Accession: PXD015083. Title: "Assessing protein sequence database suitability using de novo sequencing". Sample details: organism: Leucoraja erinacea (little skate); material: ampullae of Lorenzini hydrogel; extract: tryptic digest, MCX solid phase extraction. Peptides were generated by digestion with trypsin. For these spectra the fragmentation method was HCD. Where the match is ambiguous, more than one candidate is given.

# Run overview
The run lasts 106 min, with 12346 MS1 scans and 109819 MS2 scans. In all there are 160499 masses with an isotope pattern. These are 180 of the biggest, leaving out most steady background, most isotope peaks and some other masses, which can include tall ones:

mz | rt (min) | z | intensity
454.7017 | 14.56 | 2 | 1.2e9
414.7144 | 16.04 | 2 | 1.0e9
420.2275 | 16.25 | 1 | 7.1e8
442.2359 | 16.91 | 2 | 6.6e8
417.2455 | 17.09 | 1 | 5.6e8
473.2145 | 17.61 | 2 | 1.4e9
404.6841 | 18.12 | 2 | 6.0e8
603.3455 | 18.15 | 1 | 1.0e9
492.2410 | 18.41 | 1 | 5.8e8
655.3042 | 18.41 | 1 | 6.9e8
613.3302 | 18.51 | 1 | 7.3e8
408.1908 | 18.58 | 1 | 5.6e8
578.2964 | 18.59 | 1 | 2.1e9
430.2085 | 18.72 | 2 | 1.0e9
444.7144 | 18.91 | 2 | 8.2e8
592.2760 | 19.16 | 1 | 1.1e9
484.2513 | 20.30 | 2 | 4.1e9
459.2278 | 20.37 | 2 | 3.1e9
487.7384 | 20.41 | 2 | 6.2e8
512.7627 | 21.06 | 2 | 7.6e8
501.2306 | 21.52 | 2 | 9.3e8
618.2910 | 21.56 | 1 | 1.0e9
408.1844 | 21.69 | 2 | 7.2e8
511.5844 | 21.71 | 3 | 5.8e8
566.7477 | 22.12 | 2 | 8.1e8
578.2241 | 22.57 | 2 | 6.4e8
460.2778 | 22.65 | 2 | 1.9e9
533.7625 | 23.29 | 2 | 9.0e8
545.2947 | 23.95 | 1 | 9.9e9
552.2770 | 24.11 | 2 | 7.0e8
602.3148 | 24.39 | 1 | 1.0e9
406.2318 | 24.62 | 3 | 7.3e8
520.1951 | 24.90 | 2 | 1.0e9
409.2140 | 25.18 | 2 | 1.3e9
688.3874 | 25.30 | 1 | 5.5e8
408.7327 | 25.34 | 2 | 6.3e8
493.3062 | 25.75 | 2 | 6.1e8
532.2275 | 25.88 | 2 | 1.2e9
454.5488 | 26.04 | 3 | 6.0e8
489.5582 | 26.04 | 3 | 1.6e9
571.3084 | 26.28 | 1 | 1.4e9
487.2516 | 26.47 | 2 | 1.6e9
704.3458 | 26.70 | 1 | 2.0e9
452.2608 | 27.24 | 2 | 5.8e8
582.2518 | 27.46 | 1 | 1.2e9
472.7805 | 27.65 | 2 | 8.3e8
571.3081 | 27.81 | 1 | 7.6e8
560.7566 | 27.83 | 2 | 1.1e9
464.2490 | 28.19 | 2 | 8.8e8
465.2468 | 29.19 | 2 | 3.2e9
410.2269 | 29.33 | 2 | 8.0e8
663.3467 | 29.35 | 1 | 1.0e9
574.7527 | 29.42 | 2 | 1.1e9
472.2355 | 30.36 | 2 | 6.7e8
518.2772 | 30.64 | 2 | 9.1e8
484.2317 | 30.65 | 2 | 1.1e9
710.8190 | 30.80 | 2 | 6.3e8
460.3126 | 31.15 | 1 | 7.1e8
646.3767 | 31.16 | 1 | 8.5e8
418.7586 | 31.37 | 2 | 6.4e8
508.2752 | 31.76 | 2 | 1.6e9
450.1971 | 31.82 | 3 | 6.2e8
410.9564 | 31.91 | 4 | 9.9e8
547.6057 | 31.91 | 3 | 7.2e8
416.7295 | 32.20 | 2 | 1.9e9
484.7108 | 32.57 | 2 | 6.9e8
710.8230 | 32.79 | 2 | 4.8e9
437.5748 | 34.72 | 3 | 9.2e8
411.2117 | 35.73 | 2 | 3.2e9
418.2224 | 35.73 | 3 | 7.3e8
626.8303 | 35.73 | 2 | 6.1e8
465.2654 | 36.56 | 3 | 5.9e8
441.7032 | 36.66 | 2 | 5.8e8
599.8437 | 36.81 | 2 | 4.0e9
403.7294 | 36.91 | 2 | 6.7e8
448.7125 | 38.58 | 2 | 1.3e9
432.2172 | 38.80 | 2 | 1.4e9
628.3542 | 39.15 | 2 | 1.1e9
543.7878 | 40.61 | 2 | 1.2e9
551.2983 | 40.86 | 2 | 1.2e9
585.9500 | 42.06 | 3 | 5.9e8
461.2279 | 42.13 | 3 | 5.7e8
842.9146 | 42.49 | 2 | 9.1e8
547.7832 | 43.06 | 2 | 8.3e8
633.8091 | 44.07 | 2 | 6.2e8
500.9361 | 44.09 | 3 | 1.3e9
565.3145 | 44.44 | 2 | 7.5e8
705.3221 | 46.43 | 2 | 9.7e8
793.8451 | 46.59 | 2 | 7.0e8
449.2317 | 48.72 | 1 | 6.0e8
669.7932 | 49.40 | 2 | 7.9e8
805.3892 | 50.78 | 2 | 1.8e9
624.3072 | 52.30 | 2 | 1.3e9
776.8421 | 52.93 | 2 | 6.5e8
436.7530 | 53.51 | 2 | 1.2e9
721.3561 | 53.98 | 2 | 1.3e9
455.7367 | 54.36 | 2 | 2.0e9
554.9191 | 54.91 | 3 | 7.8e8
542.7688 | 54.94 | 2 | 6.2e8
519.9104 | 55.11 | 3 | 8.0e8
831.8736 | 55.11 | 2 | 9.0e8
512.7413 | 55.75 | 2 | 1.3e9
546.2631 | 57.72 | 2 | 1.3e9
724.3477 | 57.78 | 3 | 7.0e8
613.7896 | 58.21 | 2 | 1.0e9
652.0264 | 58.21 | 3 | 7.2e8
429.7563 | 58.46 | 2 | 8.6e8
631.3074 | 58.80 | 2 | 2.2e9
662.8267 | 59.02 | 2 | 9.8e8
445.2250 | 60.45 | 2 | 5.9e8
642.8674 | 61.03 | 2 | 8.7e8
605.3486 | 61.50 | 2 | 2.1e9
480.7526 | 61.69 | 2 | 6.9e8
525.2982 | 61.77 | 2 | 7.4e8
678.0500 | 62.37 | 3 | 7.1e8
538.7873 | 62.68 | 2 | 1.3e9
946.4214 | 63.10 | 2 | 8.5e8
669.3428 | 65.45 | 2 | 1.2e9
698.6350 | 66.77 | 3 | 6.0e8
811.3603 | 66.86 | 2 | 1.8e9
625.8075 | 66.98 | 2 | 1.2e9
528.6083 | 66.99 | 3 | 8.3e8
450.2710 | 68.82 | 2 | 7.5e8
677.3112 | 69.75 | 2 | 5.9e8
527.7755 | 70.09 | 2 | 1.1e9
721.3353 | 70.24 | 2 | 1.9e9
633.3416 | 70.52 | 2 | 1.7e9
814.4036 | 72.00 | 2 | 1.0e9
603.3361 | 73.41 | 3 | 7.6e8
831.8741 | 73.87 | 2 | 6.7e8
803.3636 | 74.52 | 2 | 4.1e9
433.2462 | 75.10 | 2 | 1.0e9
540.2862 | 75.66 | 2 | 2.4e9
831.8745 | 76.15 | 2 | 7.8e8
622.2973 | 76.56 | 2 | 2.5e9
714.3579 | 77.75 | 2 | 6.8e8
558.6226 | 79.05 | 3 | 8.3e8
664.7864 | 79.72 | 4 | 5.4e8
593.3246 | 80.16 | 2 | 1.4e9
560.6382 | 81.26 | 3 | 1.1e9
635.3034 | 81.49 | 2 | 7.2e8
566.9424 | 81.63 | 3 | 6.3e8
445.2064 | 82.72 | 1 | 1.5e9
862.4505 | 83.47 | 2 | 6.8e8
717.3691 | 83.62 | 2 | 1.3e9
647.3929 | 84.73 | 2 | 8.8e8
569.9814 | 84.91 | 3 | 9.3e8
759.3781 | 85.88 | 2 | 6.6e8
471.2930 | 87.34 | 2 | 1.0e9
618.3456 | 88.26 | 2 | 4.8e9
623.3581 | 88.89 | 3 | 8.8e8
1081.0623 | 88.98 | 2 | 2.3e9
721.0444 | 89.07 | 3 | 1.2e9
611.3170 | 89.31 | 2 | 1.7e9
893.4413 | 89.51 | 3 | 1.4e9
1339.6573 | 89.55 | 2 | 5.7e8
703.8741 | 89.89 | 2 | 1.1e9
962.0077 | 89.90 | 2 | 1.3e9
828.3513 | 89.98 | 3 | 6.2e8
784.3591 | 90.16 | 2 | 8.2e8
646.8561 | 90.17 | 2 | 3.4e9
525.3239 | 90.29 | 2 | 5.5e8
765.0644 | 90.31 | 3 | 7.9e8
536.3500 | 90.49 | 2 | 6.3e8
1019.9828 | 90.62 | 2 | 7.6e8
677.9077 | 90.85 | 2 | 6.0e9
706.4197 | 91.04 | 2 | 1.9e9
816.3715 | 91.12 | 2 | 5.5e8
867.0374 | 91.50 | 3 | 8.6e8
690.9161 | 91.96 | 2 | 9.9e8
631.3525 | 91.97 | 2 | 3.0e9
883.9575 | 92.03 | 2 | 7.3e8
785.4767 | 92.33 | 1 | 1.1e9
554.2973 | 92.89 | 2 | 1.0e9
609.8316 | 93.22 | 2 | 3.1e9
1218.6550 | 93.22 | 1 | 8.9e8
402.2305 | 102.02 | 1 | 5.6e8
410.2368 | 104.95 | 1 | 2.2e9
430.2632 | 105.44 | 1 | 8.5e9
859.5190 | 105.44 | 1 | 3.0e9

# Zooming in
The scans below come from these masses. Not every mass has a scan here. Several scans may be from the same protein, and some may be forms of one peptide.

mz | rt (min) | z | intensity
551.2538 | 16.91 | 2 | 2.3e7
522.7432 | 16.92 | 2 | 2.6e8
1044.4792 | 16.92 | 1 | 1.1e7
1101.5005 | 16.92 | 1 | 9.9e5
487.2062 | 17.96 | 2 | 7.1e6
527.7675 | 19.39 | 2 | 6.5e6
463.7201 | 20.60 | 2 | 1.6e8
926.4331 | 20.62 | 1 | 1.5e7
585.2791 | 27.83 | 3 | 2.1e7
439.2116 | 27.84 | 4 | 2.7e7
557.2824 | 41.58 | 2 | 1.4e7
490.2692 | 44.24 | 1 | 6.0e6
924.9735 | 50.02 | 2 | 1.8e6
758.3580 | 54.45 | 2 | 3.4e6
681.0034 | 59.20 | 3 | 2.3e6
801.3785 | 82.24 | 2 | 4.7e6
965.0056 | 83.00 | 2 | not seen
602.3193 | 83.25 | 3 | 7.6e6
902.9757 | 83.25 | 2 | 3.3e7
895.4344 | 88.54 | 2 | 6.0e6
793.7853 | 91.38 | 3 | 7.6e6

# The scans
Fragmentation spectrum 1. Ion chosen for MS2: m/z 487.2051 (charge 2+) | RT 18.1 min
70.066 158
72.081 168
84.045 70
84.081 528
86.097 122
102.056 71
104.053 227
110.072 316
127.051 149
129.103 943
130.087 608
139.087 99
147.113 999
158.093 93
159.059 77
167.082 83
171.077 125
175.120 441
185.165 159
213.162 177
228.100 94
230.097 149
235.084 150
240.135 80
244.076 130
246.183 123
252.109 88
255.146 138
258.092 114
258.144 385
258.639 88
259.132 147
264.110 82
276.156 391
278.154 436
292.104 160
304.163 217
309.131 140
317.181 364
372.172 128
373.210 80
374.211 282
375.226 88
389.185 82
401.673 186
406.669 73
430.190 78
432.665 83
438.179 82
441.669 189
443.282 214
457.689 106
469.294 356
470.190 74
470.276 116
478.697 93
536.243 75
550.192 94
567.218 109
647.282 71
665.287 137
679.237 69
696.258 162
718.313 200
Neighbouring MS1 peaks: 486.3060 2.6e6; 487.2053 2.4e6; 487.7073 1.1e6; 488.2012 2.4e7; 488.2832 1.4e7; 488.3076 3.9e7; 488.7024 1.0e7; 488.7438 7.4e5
Peak labels:
147.113 → y(1)
278.154 → y(2)
536.243 → y(4)
665.287 → y(5)
401.673 → y(6)^2
309.131 → b(2)
438.179 → b(3)
567.218 → b(4)
696.258 → b(5)
129.103 → y(1)-18
130.087 → y(1)-17
389.185 → y(3)-18
647.282 → y(5)-18
292.104 → b(2)-17
550.192 → b(4)-17
679.237 → b(5)-17
478.697 → prec-17^2
84.045 → imm E-18
84.081 → imm K-17
102.056 → imm E
104.053 → imm M
110.072 → imm H
Peptide: (cam)-NHEEEMK
How sure: likely
Other possibilities: none found

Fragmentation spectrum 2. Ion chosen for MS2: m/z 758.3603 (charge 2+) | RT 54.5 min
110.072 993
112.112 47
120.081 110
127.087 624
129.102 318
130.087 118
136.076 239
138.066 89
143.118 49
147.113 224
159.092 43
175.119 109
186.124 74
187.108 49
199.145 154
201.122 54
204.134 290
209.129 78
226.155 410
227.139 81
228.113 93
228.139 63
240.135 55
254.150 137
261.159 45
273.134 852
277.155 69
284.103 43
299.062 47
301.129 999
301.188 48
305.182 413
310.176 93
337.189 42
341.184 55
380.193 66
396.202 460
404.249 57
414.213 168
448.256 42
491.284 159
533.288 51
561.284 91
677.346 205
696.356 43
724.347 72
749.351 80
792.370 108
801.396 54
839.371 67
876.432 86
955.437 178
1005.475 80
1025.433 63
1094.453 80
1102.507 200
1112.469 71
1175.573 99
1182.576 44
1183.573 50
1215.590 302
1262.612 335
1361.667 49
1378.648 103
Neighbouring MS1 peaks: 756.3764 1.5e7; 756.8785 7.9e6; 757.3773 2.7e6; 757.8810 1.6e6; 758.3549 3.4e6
Peak labels: nothing assigned
Peptide: unknown

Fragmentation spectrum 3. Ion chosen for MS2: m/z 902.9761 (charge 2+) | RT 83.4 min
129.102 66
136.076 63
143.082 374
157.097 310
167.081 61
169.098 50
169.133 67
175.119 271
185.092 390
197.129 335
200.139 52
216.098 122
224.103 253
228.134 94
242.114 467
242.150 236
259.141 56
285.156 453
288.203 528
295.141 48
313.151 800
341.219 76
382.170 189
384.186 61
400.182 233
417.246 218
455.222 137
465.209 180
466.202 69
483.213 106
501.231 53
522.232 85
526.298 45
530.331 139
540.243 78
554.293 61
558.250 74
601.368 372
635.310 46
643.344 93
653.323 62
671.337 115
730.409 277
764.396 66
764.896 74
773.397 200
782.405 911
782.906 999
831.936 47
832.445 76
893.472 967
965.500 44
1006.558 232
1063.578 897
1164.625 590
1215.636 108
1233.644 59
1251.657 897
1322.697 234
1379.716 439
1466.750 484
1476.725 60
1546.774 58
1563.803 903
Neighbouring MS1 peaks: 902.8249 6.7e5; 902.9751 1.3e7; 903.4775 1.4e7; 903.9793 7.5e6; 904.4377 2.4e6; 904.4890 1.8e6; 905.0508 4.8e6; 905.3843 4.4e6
Peak labels:
175.119 → y(1)
288.203 → y(2)
417.246 → y(3)
530.331 → y(4)
601.368 → y(5)
730.409 → y(6)
893.472 → y(7)
1006.558 → y(8)
1063.578 → y(9)
1164.625 → y(10)
1251.657 → y(11)
1322.697 → y(12)
1379.716 → y(13)
1466.750 → y(14)
1563.803 → y(15)
782.405 → y(15)^2
831.936 → y(16)^2
143.082 → b(2)
242.150 → b(3)
554.293 → b(7)
1233.644 → y(11)-18
1546.774 → y(15)-17
773.397 → y(15)-18^2
526.298 → a(7)
157.097 → internal PS-28
167.081 → internal PS-18
169.133 → internal VP-28
185.092 → internal PS
197.129 → internal VP
216.098 → internal SGA
224.103 → internal PSG-18
242.114 → internal PSG
313.151 → internal PSGA
400.182 → internal PSGAS
501.231 → internal PSGAST
136.076 → imm Y
782.906 → y(15)^2+i
Peptide: AAVPSGASTGIYEALELR
How sure: near certain
Other possibilities: none found

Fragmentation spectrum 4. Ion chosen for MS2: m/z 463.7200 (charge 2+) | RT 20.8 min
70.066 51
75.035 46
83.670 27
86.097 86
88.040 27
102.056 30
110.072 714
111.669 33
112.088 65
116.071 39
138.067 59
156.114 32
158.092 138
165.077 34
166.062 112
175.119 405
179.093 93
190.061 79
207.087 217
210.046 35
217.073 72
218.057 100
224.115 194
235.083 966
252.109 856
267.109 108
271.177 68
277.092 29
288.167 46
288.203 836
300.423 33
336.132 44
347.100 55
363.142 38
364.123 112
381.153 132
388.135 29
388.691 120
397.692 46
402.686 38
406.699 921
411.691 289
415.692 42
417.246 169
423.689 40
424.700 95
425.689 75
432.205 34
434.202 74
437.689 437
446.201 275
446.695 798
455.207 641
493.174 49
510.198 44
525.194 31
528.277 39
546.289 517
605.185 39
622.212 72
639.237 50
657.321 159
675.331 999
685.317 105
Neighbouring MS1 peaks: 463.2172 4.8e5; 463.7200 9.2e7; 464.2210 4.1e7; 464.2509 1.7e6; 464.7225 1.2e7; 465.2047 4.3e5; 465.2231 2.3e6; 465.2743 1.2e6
Peak labels:
175.119 → y(1)
288.203 → y(2)
417.246 → y(3)
546.289 → y(4)
675.331 → y(5)
406.699 → y(6)^2
252.109 → b(2)
381.153 → b(3)
510.198 → b(4)
639.237 → b(5)
158.092 → y(1)-17
271.177 → y(2)-17
528.277 → y(4)-18
657.321 → y(5)-18
397.692 → y(6)-18^2
235.083 → b(2)-17
363.142 → b(3)-18
364.123 → b(3)-17
622.212 → b(5)-17
224.115 → a(2)
455.207 → prec-17^2
267.109 → internal HE
388.135 → internal EEE
525.194 → internal HEEE
86.097 → imm L/I
102.056 → imm E
110.072 → imm H
112.088 → imm R-17
Peptide: NHEEELR
How sure: near certain
Other possibilities: none found

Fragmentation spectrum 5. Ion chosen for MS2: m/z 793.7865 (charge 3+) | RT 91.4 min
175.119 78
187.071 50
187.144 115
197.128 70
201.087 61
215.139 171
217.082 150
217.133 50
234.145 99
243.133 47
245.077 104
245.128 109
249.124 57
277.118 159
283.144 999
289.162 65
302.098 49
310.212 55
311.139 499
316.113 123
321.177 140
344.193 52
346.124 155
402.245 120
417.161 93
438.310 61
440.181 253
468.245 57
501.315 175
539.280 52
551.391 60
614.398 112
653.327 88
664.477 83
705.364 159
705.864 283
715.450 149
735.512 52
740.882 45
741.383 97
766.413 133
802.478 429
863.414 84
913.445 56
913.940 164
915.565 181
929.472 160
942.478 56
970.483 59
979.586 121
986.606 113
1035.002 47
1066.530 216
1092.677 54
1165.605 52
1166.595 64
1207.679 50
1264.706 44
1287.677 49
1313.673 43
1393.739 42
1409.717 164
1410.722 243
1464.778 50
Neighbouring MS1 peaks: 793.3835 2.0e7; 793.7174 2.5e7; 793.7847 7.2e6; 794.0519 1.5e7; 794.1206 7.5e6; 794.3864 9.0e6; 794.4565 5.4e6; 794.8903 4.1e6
Peak labels: nothing assigned
Peptide: unassigned

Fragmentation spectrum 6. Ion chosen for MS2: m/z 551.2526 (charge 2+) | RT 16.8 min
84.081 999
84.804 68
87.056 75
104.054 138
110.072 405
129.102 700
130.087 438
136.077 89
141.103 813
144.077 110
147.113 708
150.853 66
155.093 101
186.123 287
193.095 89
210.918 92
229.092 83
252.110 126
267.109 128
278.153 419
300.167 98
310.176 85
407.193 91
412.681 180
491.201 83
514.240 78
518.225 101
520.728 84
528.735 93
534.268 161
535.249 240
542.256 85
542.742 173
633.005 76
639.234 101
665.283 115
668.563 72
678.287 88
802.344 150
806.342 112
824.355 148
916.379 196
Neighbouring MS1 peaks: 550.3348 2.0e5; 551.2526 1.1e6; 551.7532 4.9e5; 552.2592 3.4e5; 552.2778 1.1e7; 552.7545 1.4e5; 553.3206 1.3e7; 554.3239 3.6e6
Peak labels:
147.113 → y(1)
278.153 → y(2)
407.193 → y(3)
665.283 → y(5)
802.344 → y(6)
916.379 → y(7)
186.123 → b(1)
300.167 → b(2)
824.355 → b(6)
412.681 → b(6)^2
129.102 → y(1)-18
130.087 → y(1)-17
518.225 → y(4)-18
678.287 → b(5)-17
806.342 → b(6)-18
542.742 → prec-17^2
252.110 → internal NH
267.109 → internal HE
84.081 → imm K-17
87.056 → imm N
104.054 → imm M
110.072 → imm H
Peptide: (cam)-KNHEEEMK
How sure: very likely
Other possibilities: none found

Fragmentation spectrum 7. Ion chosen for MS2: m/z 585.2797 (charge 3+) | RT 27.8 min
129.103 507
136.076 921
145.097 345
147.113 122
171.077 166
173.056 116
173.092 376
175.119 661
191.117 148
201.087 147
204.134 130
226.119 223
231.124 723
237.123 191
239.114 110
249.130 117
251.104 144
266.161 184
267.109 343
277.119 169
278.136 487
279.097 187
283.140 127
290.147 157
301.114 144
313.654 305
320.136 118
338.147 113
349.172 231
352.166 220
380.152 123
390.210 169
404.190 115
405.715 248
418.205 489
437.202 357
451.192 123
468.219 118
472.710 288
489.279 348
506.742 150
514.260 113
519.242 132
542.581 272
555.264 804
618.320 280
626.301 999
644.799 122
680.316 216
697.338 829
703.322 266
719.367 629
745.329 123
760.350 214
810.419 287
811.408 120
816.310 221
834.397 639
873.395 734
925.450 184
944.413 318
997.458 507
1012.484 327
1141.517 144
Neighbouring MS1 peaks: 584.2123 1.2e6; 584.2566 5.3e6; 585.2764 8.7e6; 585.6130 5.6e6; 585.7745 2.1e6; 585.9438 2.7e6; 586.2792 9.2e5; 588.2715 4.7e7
Peak labels:
175.119 → y(1)
290.147 → y(2)
418.205 → y(3)
555.264 → y(4)
278.136 → y(4)^2
626.301 → y(5)
313.654 → y(5)^2
697.338 → y(6)
349.172 → y(6)^2
810.419 → y(7)
405.715 → y(7)^2
925.450 → y(8)
1012.484 → y(9)
506.742 → y(9)^2
1141.517 → y(10)
644.799 → y(11)^2
680.316 → y(12)^2
542.581 → y(14)^3
266.161 → b(2)
944.413 → b(8)
472.710 → b(8)^2
320.136 → internal HEA-18
338.147 → internal HEA
Peptide: KHEAFESDLAAHQDR
How sure: near certain
Other possibilities: none found

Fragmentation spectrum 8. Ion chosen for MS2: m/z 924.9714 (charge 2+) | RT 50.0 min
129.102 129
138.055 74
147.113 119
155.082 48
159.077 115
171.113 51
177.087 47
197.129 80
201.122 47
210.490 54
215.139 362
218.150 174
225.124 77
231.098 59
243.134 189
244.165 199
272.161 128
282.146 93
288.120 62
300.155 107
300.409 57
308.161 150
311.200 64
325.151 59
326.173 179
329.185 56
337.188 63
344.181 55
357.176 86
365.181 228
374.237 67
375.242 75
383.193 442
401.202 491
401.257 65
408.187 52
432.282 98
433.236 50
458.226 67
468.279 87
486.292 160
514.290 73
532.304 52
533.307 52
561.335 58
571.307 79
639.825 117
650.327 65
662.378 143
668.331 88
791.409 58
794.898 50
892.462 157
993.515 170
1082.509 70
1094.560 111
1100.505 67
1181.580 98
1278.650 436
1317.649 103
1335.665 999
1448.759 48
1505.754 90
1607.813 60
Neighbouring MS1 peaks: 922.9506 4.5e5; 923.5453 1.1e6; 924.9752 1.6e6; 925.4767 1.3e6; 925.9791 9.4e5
Peak labels:
147.113 → y(1)
218.150 → y(2)
432.282 → y(4)
561.335 → y(5)
662.378 → y(6)
791.409 → y(7)
892.462 → y(8)
993.515 → y(9)
1094.560 → y(10)
1181.580 → y(11)
1278.650 → y(12)
639.825 → y(12)^2
1335.665 → y(13)
668.331 → y(13)^2
1448.759 → y(14)
1505.754 → y(15)
243.134 → b(2)
344.181 → b(3)
401.202 → b(4)
514.290 → b(5)
571.307 → b(6)
129.102 → y(1)-18
201.122 → y(2)-17
1317.649 → y(13)-18
794.898 → y(16)-18^2
225.124 → b(2)-18
326.173 → b(3)-18
383.193 → b(4)-18
215.139 → a(2)
486.292 → a(5)
155.082 → internal GP
159.077 → internal TG
171.113 → internal GI
231.098 → internal TE
272.161 → internal ITG
329.185 → internal TGIG
Peptide: EITGIGPSTTTETETIAK
How sure: near certain
Other possibilities: none found

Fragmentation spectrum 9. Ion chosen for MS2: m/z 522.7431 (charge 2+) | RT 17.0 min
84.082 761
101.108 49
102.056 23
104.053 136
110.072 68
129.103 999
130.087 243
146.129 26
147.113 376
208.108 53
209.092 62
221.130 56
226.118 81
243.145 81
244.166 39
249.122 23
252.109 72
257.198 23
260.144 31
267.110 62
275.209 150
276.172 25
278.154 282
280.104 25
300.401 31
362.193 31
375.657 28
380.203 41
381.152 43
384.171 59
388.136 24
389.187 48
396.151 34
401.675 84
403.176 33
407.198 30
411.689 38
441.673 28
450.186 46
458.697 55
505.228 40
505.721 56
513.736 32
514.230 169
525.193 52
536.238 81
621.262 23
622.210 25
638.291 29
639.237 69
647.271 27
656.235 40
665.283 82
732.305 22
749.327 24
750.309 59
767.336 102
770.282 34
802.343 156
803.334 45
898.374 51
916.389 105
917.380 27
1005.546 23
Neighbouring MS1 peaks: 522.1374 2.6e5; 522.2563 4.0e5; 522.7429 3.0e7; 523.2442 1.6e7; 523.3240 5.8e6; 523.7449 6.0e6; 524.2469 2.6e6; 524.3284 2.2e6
Compared with scan 6, the neutral mass is about 57.02 Da lighter. Recurring here: scan 6's y(1), y(2), y(3), y(5), y(6) and y(7). Moved by the same mass, divided by the ion's charge: scan 6's b(2) to 243.145, b(6) to 767.336, b(6)^2 to 384.171.
Peak labels:
147.113 → y(1)
278.154 → y(2)
407.198 → y(3)
536.238 → y(4)
665.283 → y(5)
802.343 → y(6)
401.675 → y(6)^2
916.389 → y(7)
458.697 → y(7)^2
243.145 → b(2)
380.203 → b(3)
638.291 → b(5)
767.336 → b(6)
384.171 → b(6)^2
898.374 → b(7)
129.103 → y(1)-18
130.087 → y(1)-17
260.144 → y(2)-18
389.187 → y(3)-18
647.271 → y(5)-18
450.186 → y(7)-17^2
226.118 → b(2)-17
362.193 → b(3)-18
621.262 → b(5)-17
749.327 → b(6)-18
750.309 → b(6)-17
375.657 → b(6)-17^2
101.108 → a(1)
513.736 → prec-18^2
514.230 → prec-17^2
252.109 → internal NH
267.110 → internal HE
381.152 → internal NHE
388.136 → internal EEE
396.151 → internal HEE
525.193 → internal HEEE
84.082 → imm K-17
102.056 → imm E
104.053 → imm M
110.072 → imm H
Peptide: KNHEEEMK
How sure: near certain
Other possibilities: none found

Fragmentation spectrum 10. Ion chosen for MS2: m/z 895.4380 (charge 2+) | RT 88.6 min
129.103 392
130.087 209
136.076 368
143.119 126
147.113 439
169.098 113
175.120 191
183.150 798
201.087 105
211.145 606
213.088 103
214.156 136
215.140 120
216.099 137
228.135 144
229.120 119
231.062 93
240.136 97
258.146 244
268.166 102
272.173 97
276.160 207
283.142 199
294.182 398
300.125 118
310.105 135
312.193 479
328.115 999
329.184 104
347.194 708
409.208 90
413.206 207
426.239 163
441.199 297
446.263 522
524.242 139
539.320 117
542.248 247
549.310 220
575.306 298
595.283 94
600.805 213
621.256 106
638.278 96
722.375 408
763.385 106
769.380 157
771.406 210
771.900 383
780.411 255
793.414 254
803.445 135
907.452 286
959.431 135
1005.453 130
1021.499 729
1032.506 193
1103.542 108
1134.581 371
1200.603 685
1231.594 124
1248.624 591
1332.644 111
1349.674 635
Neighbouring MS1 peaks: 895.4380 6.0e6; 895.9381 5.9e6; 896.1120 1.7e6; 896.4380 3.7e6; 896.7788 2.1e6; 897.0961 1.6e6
Peak labels: nothing assigned
Peptide: no peptide assigned

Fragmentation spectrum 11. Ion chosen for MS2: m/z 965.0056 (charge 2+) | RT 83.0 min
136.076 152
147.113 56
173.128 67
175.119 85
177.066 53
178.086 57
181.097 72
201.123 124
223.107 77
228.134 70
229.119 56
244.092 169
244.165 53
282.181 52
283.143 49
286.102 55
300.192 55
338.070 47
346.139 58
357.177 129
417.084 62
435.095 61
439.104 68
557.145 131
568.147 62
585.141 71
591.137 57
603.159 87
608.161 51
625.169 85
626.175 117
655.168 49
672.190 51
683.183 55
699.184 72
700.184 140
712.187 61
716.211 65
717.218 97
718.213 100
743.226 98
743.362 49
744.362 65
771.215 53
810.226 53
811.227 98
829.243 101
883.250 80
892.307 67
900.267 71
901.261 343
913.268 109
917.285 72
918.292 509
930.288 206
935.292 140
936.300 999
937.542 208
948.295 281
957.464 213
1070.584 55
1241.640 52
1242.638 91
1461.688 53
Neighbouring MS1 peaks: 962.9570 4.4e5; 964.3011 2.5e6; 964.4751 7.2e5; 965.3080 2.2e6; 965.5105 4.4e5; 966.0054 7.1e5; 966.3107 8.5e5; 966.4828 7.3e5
Peak labels:
147.113 → y(1)
743.362 → y(5)
1241.640 → y(10)
300.192 → b(3)
282.181 → b(3)-18
957.464 → b(10)-17
Peptide: VLSMTGVGQTLVWC(cam)LHK
How sure: very likely
Other possibilities: none found

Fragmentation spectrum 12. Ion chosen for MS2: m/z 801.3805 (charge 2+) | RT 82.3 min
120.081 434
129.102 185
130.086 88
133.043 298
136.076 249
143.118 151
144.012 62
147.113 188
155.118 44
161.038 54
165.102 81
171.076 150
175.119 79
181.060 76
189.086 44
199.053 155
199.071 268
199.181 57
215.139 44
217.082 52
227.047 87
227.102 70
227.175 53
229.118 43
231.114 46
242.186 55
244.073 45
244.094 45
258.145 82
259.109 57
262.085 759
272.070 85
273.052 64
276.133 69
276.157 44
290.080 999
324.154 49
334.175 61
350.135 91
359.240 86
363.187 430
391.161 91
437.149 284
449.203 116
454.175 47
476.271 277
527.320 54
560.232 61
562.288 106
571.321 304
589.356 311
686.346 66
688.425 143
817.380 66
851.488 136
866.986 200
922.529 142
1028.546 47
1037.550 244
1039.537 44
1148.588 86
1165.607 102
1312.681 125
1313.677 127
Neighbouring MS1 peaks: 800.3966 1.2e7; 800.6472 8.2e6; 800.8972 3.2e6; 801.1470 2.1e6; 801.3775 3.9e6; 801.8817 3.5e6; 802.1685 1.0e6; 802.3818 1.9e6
Peak labels:
147.113 → y(1)
276.157 → y(2)
363.187 → y(3)
476.271 → y(4)
589.356 → y(5)
688.425 → y(6)
851.488 → y(7)
922.529 → y(8)
1037.550 → y(9)
1165.607 → y(10)
1312.681 → y(11)
290.080 → b(2)
437.149 → b(3)
129.102 → y(1)-18
130.086 → y(1)-17
258.145 → y(2)-18
1148.588 → y(10)-17
272.070 → b(2)-18
133.043 → a(1)
262.085 → a(2)
189.086 → internal SE-28
199.071 → internal SE-18
199.181 → internal LL-28
217.082 → internal SE
227.175 → internal LL
244.094 → internal QD
276.133 → internal FQ
334.175 → internal AYV
350.135 → internal DAY
391.161 → internal FQD
449.203 → internal DAYV
120.081 → imm F
136.076 → imm Y
1313.677 → y(11)+i
Peptide: C(cam)EFQDAYVLLSEK
How sure: near certain
Other possibilities: none found

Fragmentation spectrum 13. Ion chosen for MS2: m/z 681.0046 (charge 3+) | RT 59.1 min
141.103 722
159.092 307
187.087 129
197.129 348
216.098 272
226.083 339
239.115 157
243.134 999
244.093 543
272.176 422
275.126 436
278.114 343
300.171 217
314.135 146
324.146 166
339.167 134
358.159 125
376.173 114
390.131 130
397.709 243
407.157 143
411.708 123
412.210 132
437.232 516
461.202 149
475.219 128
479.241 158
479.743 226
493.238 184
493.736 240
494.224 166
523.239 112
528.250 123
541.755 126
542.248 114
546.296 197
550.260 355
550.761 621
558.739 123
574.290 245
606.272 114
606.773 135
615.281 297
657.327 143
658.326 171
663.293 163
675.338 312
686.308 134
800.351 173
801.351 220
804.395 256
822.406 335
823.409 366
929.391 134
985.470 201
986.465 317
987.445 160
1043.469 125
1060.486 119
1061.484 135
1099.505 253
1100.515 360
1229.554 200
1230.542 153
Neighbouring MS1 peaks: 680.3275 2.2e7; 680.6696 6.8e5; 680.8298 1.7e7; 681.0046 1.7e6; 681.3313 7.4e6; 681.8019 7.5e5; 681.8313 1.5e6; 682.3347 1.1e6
Peak labels:
300.171 → b(2)
437.232 → b(3)
574.290 → b(4)
675.338 → b(5)
822.406 → b(6)
411.708 → b(6)^2
985.470 → b(7)
493.238 → b(7)^2
1099.505 → b(8)
550.260 → b(8)^2
657.327 → b(5)-18
804.395 → b(6)-18
606.272 → b(9)-17^2
272.176 → a(2)
546.296 → a(4)
376.173 → internal HHT
407.157 → internal YNE
461.202 → internal WHH
523.239 → internal HHTF
159.092 → imm W
606.773 → b(9)-17^2+i
Peptide: IWHHTFYNELRVAPEE
How sure: toss-up
Other possibilities: none found

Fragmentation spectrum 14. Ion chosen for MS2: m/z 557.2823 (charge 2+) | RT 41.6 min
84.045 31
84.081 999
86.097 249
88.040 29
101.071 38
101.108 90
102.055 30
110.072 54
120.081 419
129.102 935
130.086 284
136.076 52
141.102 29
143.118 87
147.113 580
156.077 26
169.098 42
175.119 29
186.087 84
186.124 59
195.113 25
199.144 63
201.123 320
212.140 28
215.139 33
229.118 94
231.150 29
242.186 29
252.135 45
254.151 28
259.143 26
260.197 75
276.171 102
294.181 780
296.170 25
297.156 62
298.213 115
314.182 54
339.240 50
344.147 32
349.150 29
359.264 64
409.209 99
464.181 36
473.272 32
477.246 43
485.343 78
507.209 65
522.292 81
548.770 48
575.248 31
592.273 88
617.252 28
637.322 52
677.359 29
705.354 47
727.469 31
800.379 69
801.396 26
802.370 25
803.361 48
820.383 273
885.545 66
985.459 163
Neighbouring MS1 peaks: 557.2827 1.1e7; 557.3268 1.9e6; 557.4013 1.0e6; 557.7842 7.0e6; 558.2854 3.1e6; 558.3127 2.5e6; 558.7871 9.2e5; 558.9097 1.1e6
Peak labels:
147.113 → y(1)
294.181 → y(2)
409.209 → y(3)
522.292 → y(4)
637.322 → y(5)
800.379 → y(6)
314.182 → b(3)
477.246 → b(4)
592.273 → b(5)
705.354 → b(6)
820.383 → b(7)
129.102 → y(1)-18
130.086 → y(1)-17
276.171 → y(2)-18
296.170 → b(3)-18
297.156 → b(3)-17
575.248 → b(5)-17
802.370 → b(7)-18
803.361 → b(7)-17
677.359 → a(6)
548.770 → prec-17^2
201.123 → internal DL-28
229.118 → internal DL
344.147 → internal DLD
507.209 → internal YDLD
84.081 → imm K-17
86.097 → imm L/I
88.040 → imm D
101.108 → imm K
120.081 → imm F
136.076 → imm Y
Peptide: NGK(me)YDLDFK
How sure: toss-up
Other possibilities: none found

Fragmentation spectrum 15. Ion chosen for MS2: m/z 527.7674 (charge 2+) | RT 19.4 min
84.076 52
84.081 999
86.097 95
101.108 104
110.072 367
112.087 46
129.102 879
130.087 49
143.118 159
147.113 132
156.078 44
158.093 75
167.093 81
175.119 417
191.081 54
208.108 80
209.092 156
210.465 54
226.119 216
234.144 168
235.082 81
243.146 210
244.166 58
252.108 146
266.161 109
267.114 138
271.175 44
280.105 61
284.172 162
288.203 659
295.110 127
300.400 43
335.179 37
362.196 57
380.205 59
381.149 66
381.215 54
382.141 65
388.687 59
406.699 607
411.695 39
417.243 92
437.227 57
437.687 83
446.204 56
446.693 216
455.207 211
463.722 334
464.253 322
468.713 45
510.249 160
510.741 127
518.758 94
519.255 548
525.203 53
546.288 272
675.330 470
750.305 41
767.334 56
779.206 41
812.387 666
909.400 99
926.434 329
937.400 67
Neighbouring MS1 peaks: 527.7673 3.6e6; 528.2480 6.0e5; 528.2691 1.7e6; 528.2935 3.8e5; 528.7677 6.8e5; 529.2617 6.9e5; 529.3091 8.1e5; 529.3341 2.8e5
Compared with scan 4, the neutral mass is about 128.09 Da heavier. Shared peaks include scan 4's y(1), y(2), y(3), y(4), y(5) and y(6)^2. Shifted by that mass: that scan's b(2) to 380.205 (b(3) here), b(5) to 767.334 (b(6) here).
Peak labels:
175.119 → y(1)
288.203 → y(2)
417.243 → y(3)
546.288 → y(4)
675.330 → y(5)
812.387 → y(6)
406.699 → y(6)^2
926.434 → y(7)
463.722 → y(7)^2
243.146 → b(2)
380.205 → b(3)
767.334 → b(6)
158.093 → y(1)-17
271.175 → y(2)-17
909.400 → y(7)-17
455.207 → y(7)-17^2
226.119 → b(2)-17
362.196 → b(3)-18
750.305 → b(6)-17
101.108 → a(1)
518.758 → prec-18^2
519.255 → prec-17^2
252.108 → internal NH
381.149 → internal NHE
84.081 → imm K-17
86.097 → imm L/I
110.072 → imm H
112.087 → imm R-17
Peptide: KNHEEELR
How sure: near certain
Other possibilities: none found

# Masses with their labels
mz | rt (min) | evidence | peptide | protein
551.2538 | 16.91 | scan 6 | (cam)-KNHEEEMK | KRT10 of Homo sapiens (or a close relative), a contaminant
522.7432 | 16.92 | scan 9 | KNHEEEMK | KRT10 of Homo sapiens (or a close relative), a contaminant
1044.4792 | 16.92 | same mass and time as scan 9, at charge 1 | KNHEEEMK | KRT10 of Homo sapiens (or a close relative), a contaminant
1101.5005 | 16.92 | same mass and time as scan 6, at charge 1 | (cam)-KNHEEEMK | KRT10 of Homo sapiens (or a close relative), a contaminant
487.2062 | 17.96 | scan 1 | (cam)-NHEEEMK (uncertain) | KRT10 of Homo sapiens (or a close relative), a contaminant, if the peptide is right
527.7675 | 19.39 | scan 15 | KNHEEELR | Coiled-coil domain-containing protein 39 (A0A3Q0IUL4)
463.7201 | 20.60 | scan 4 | NHEEELR | Coiled-coil domain-containing protein 39 (A0A3Q0IUL4)
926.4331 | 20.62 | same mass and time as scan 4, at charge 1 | NHEEELR | Coiled-coil domain-containing protein 39 (A0A3Q0IUL4)
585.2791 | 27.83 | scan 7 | KHEAFESDLAAHQDR | ACTN4 (or a close relative)
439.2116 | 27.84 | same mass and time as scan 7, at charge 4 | KHEAFESDLAAHQDR | ACTN4 (or a close relative)
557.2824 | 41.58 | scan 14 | NGK(me)YDLDFK (only a guess) | ENO3, if the peptide is right
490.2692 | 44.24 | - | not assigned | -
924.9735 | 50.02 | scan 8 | EITGIGPSTTTETETIAK | VPS26A
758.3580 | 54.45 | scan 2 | not assigned | -
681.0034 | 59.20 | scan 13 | IWHHTFYNELRVAPEE (uncertain) | ACTB (or a close relative), if the peptide is right
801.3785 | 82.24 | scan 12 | C(cam)EFQDAYVLLSEK | HSPD1
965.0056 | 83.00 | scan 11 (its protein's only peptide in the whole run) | VLSMTGVGQTLVWC(cam)LHK | GCHFR (rests on one peptide)
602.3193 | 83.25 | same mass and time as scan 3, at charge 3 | AAVPSGASTGIYEALELR | ENO3 (or a close relative)
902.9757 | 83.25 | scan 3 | AAVPSGASTGIYEALELR | ENO3 (or a close relative)
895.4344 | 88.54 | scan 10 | not assigned | -
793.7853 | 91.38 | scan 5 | not assigned | -

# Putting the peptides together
- Scans 4 and 15: 2 peptides of Coiled-coil domain-containing protein 39 (LOC103509959, A0A3Q0IUL4, Diaphorina citri). These scans cover residues 261-268 of its 613 residues.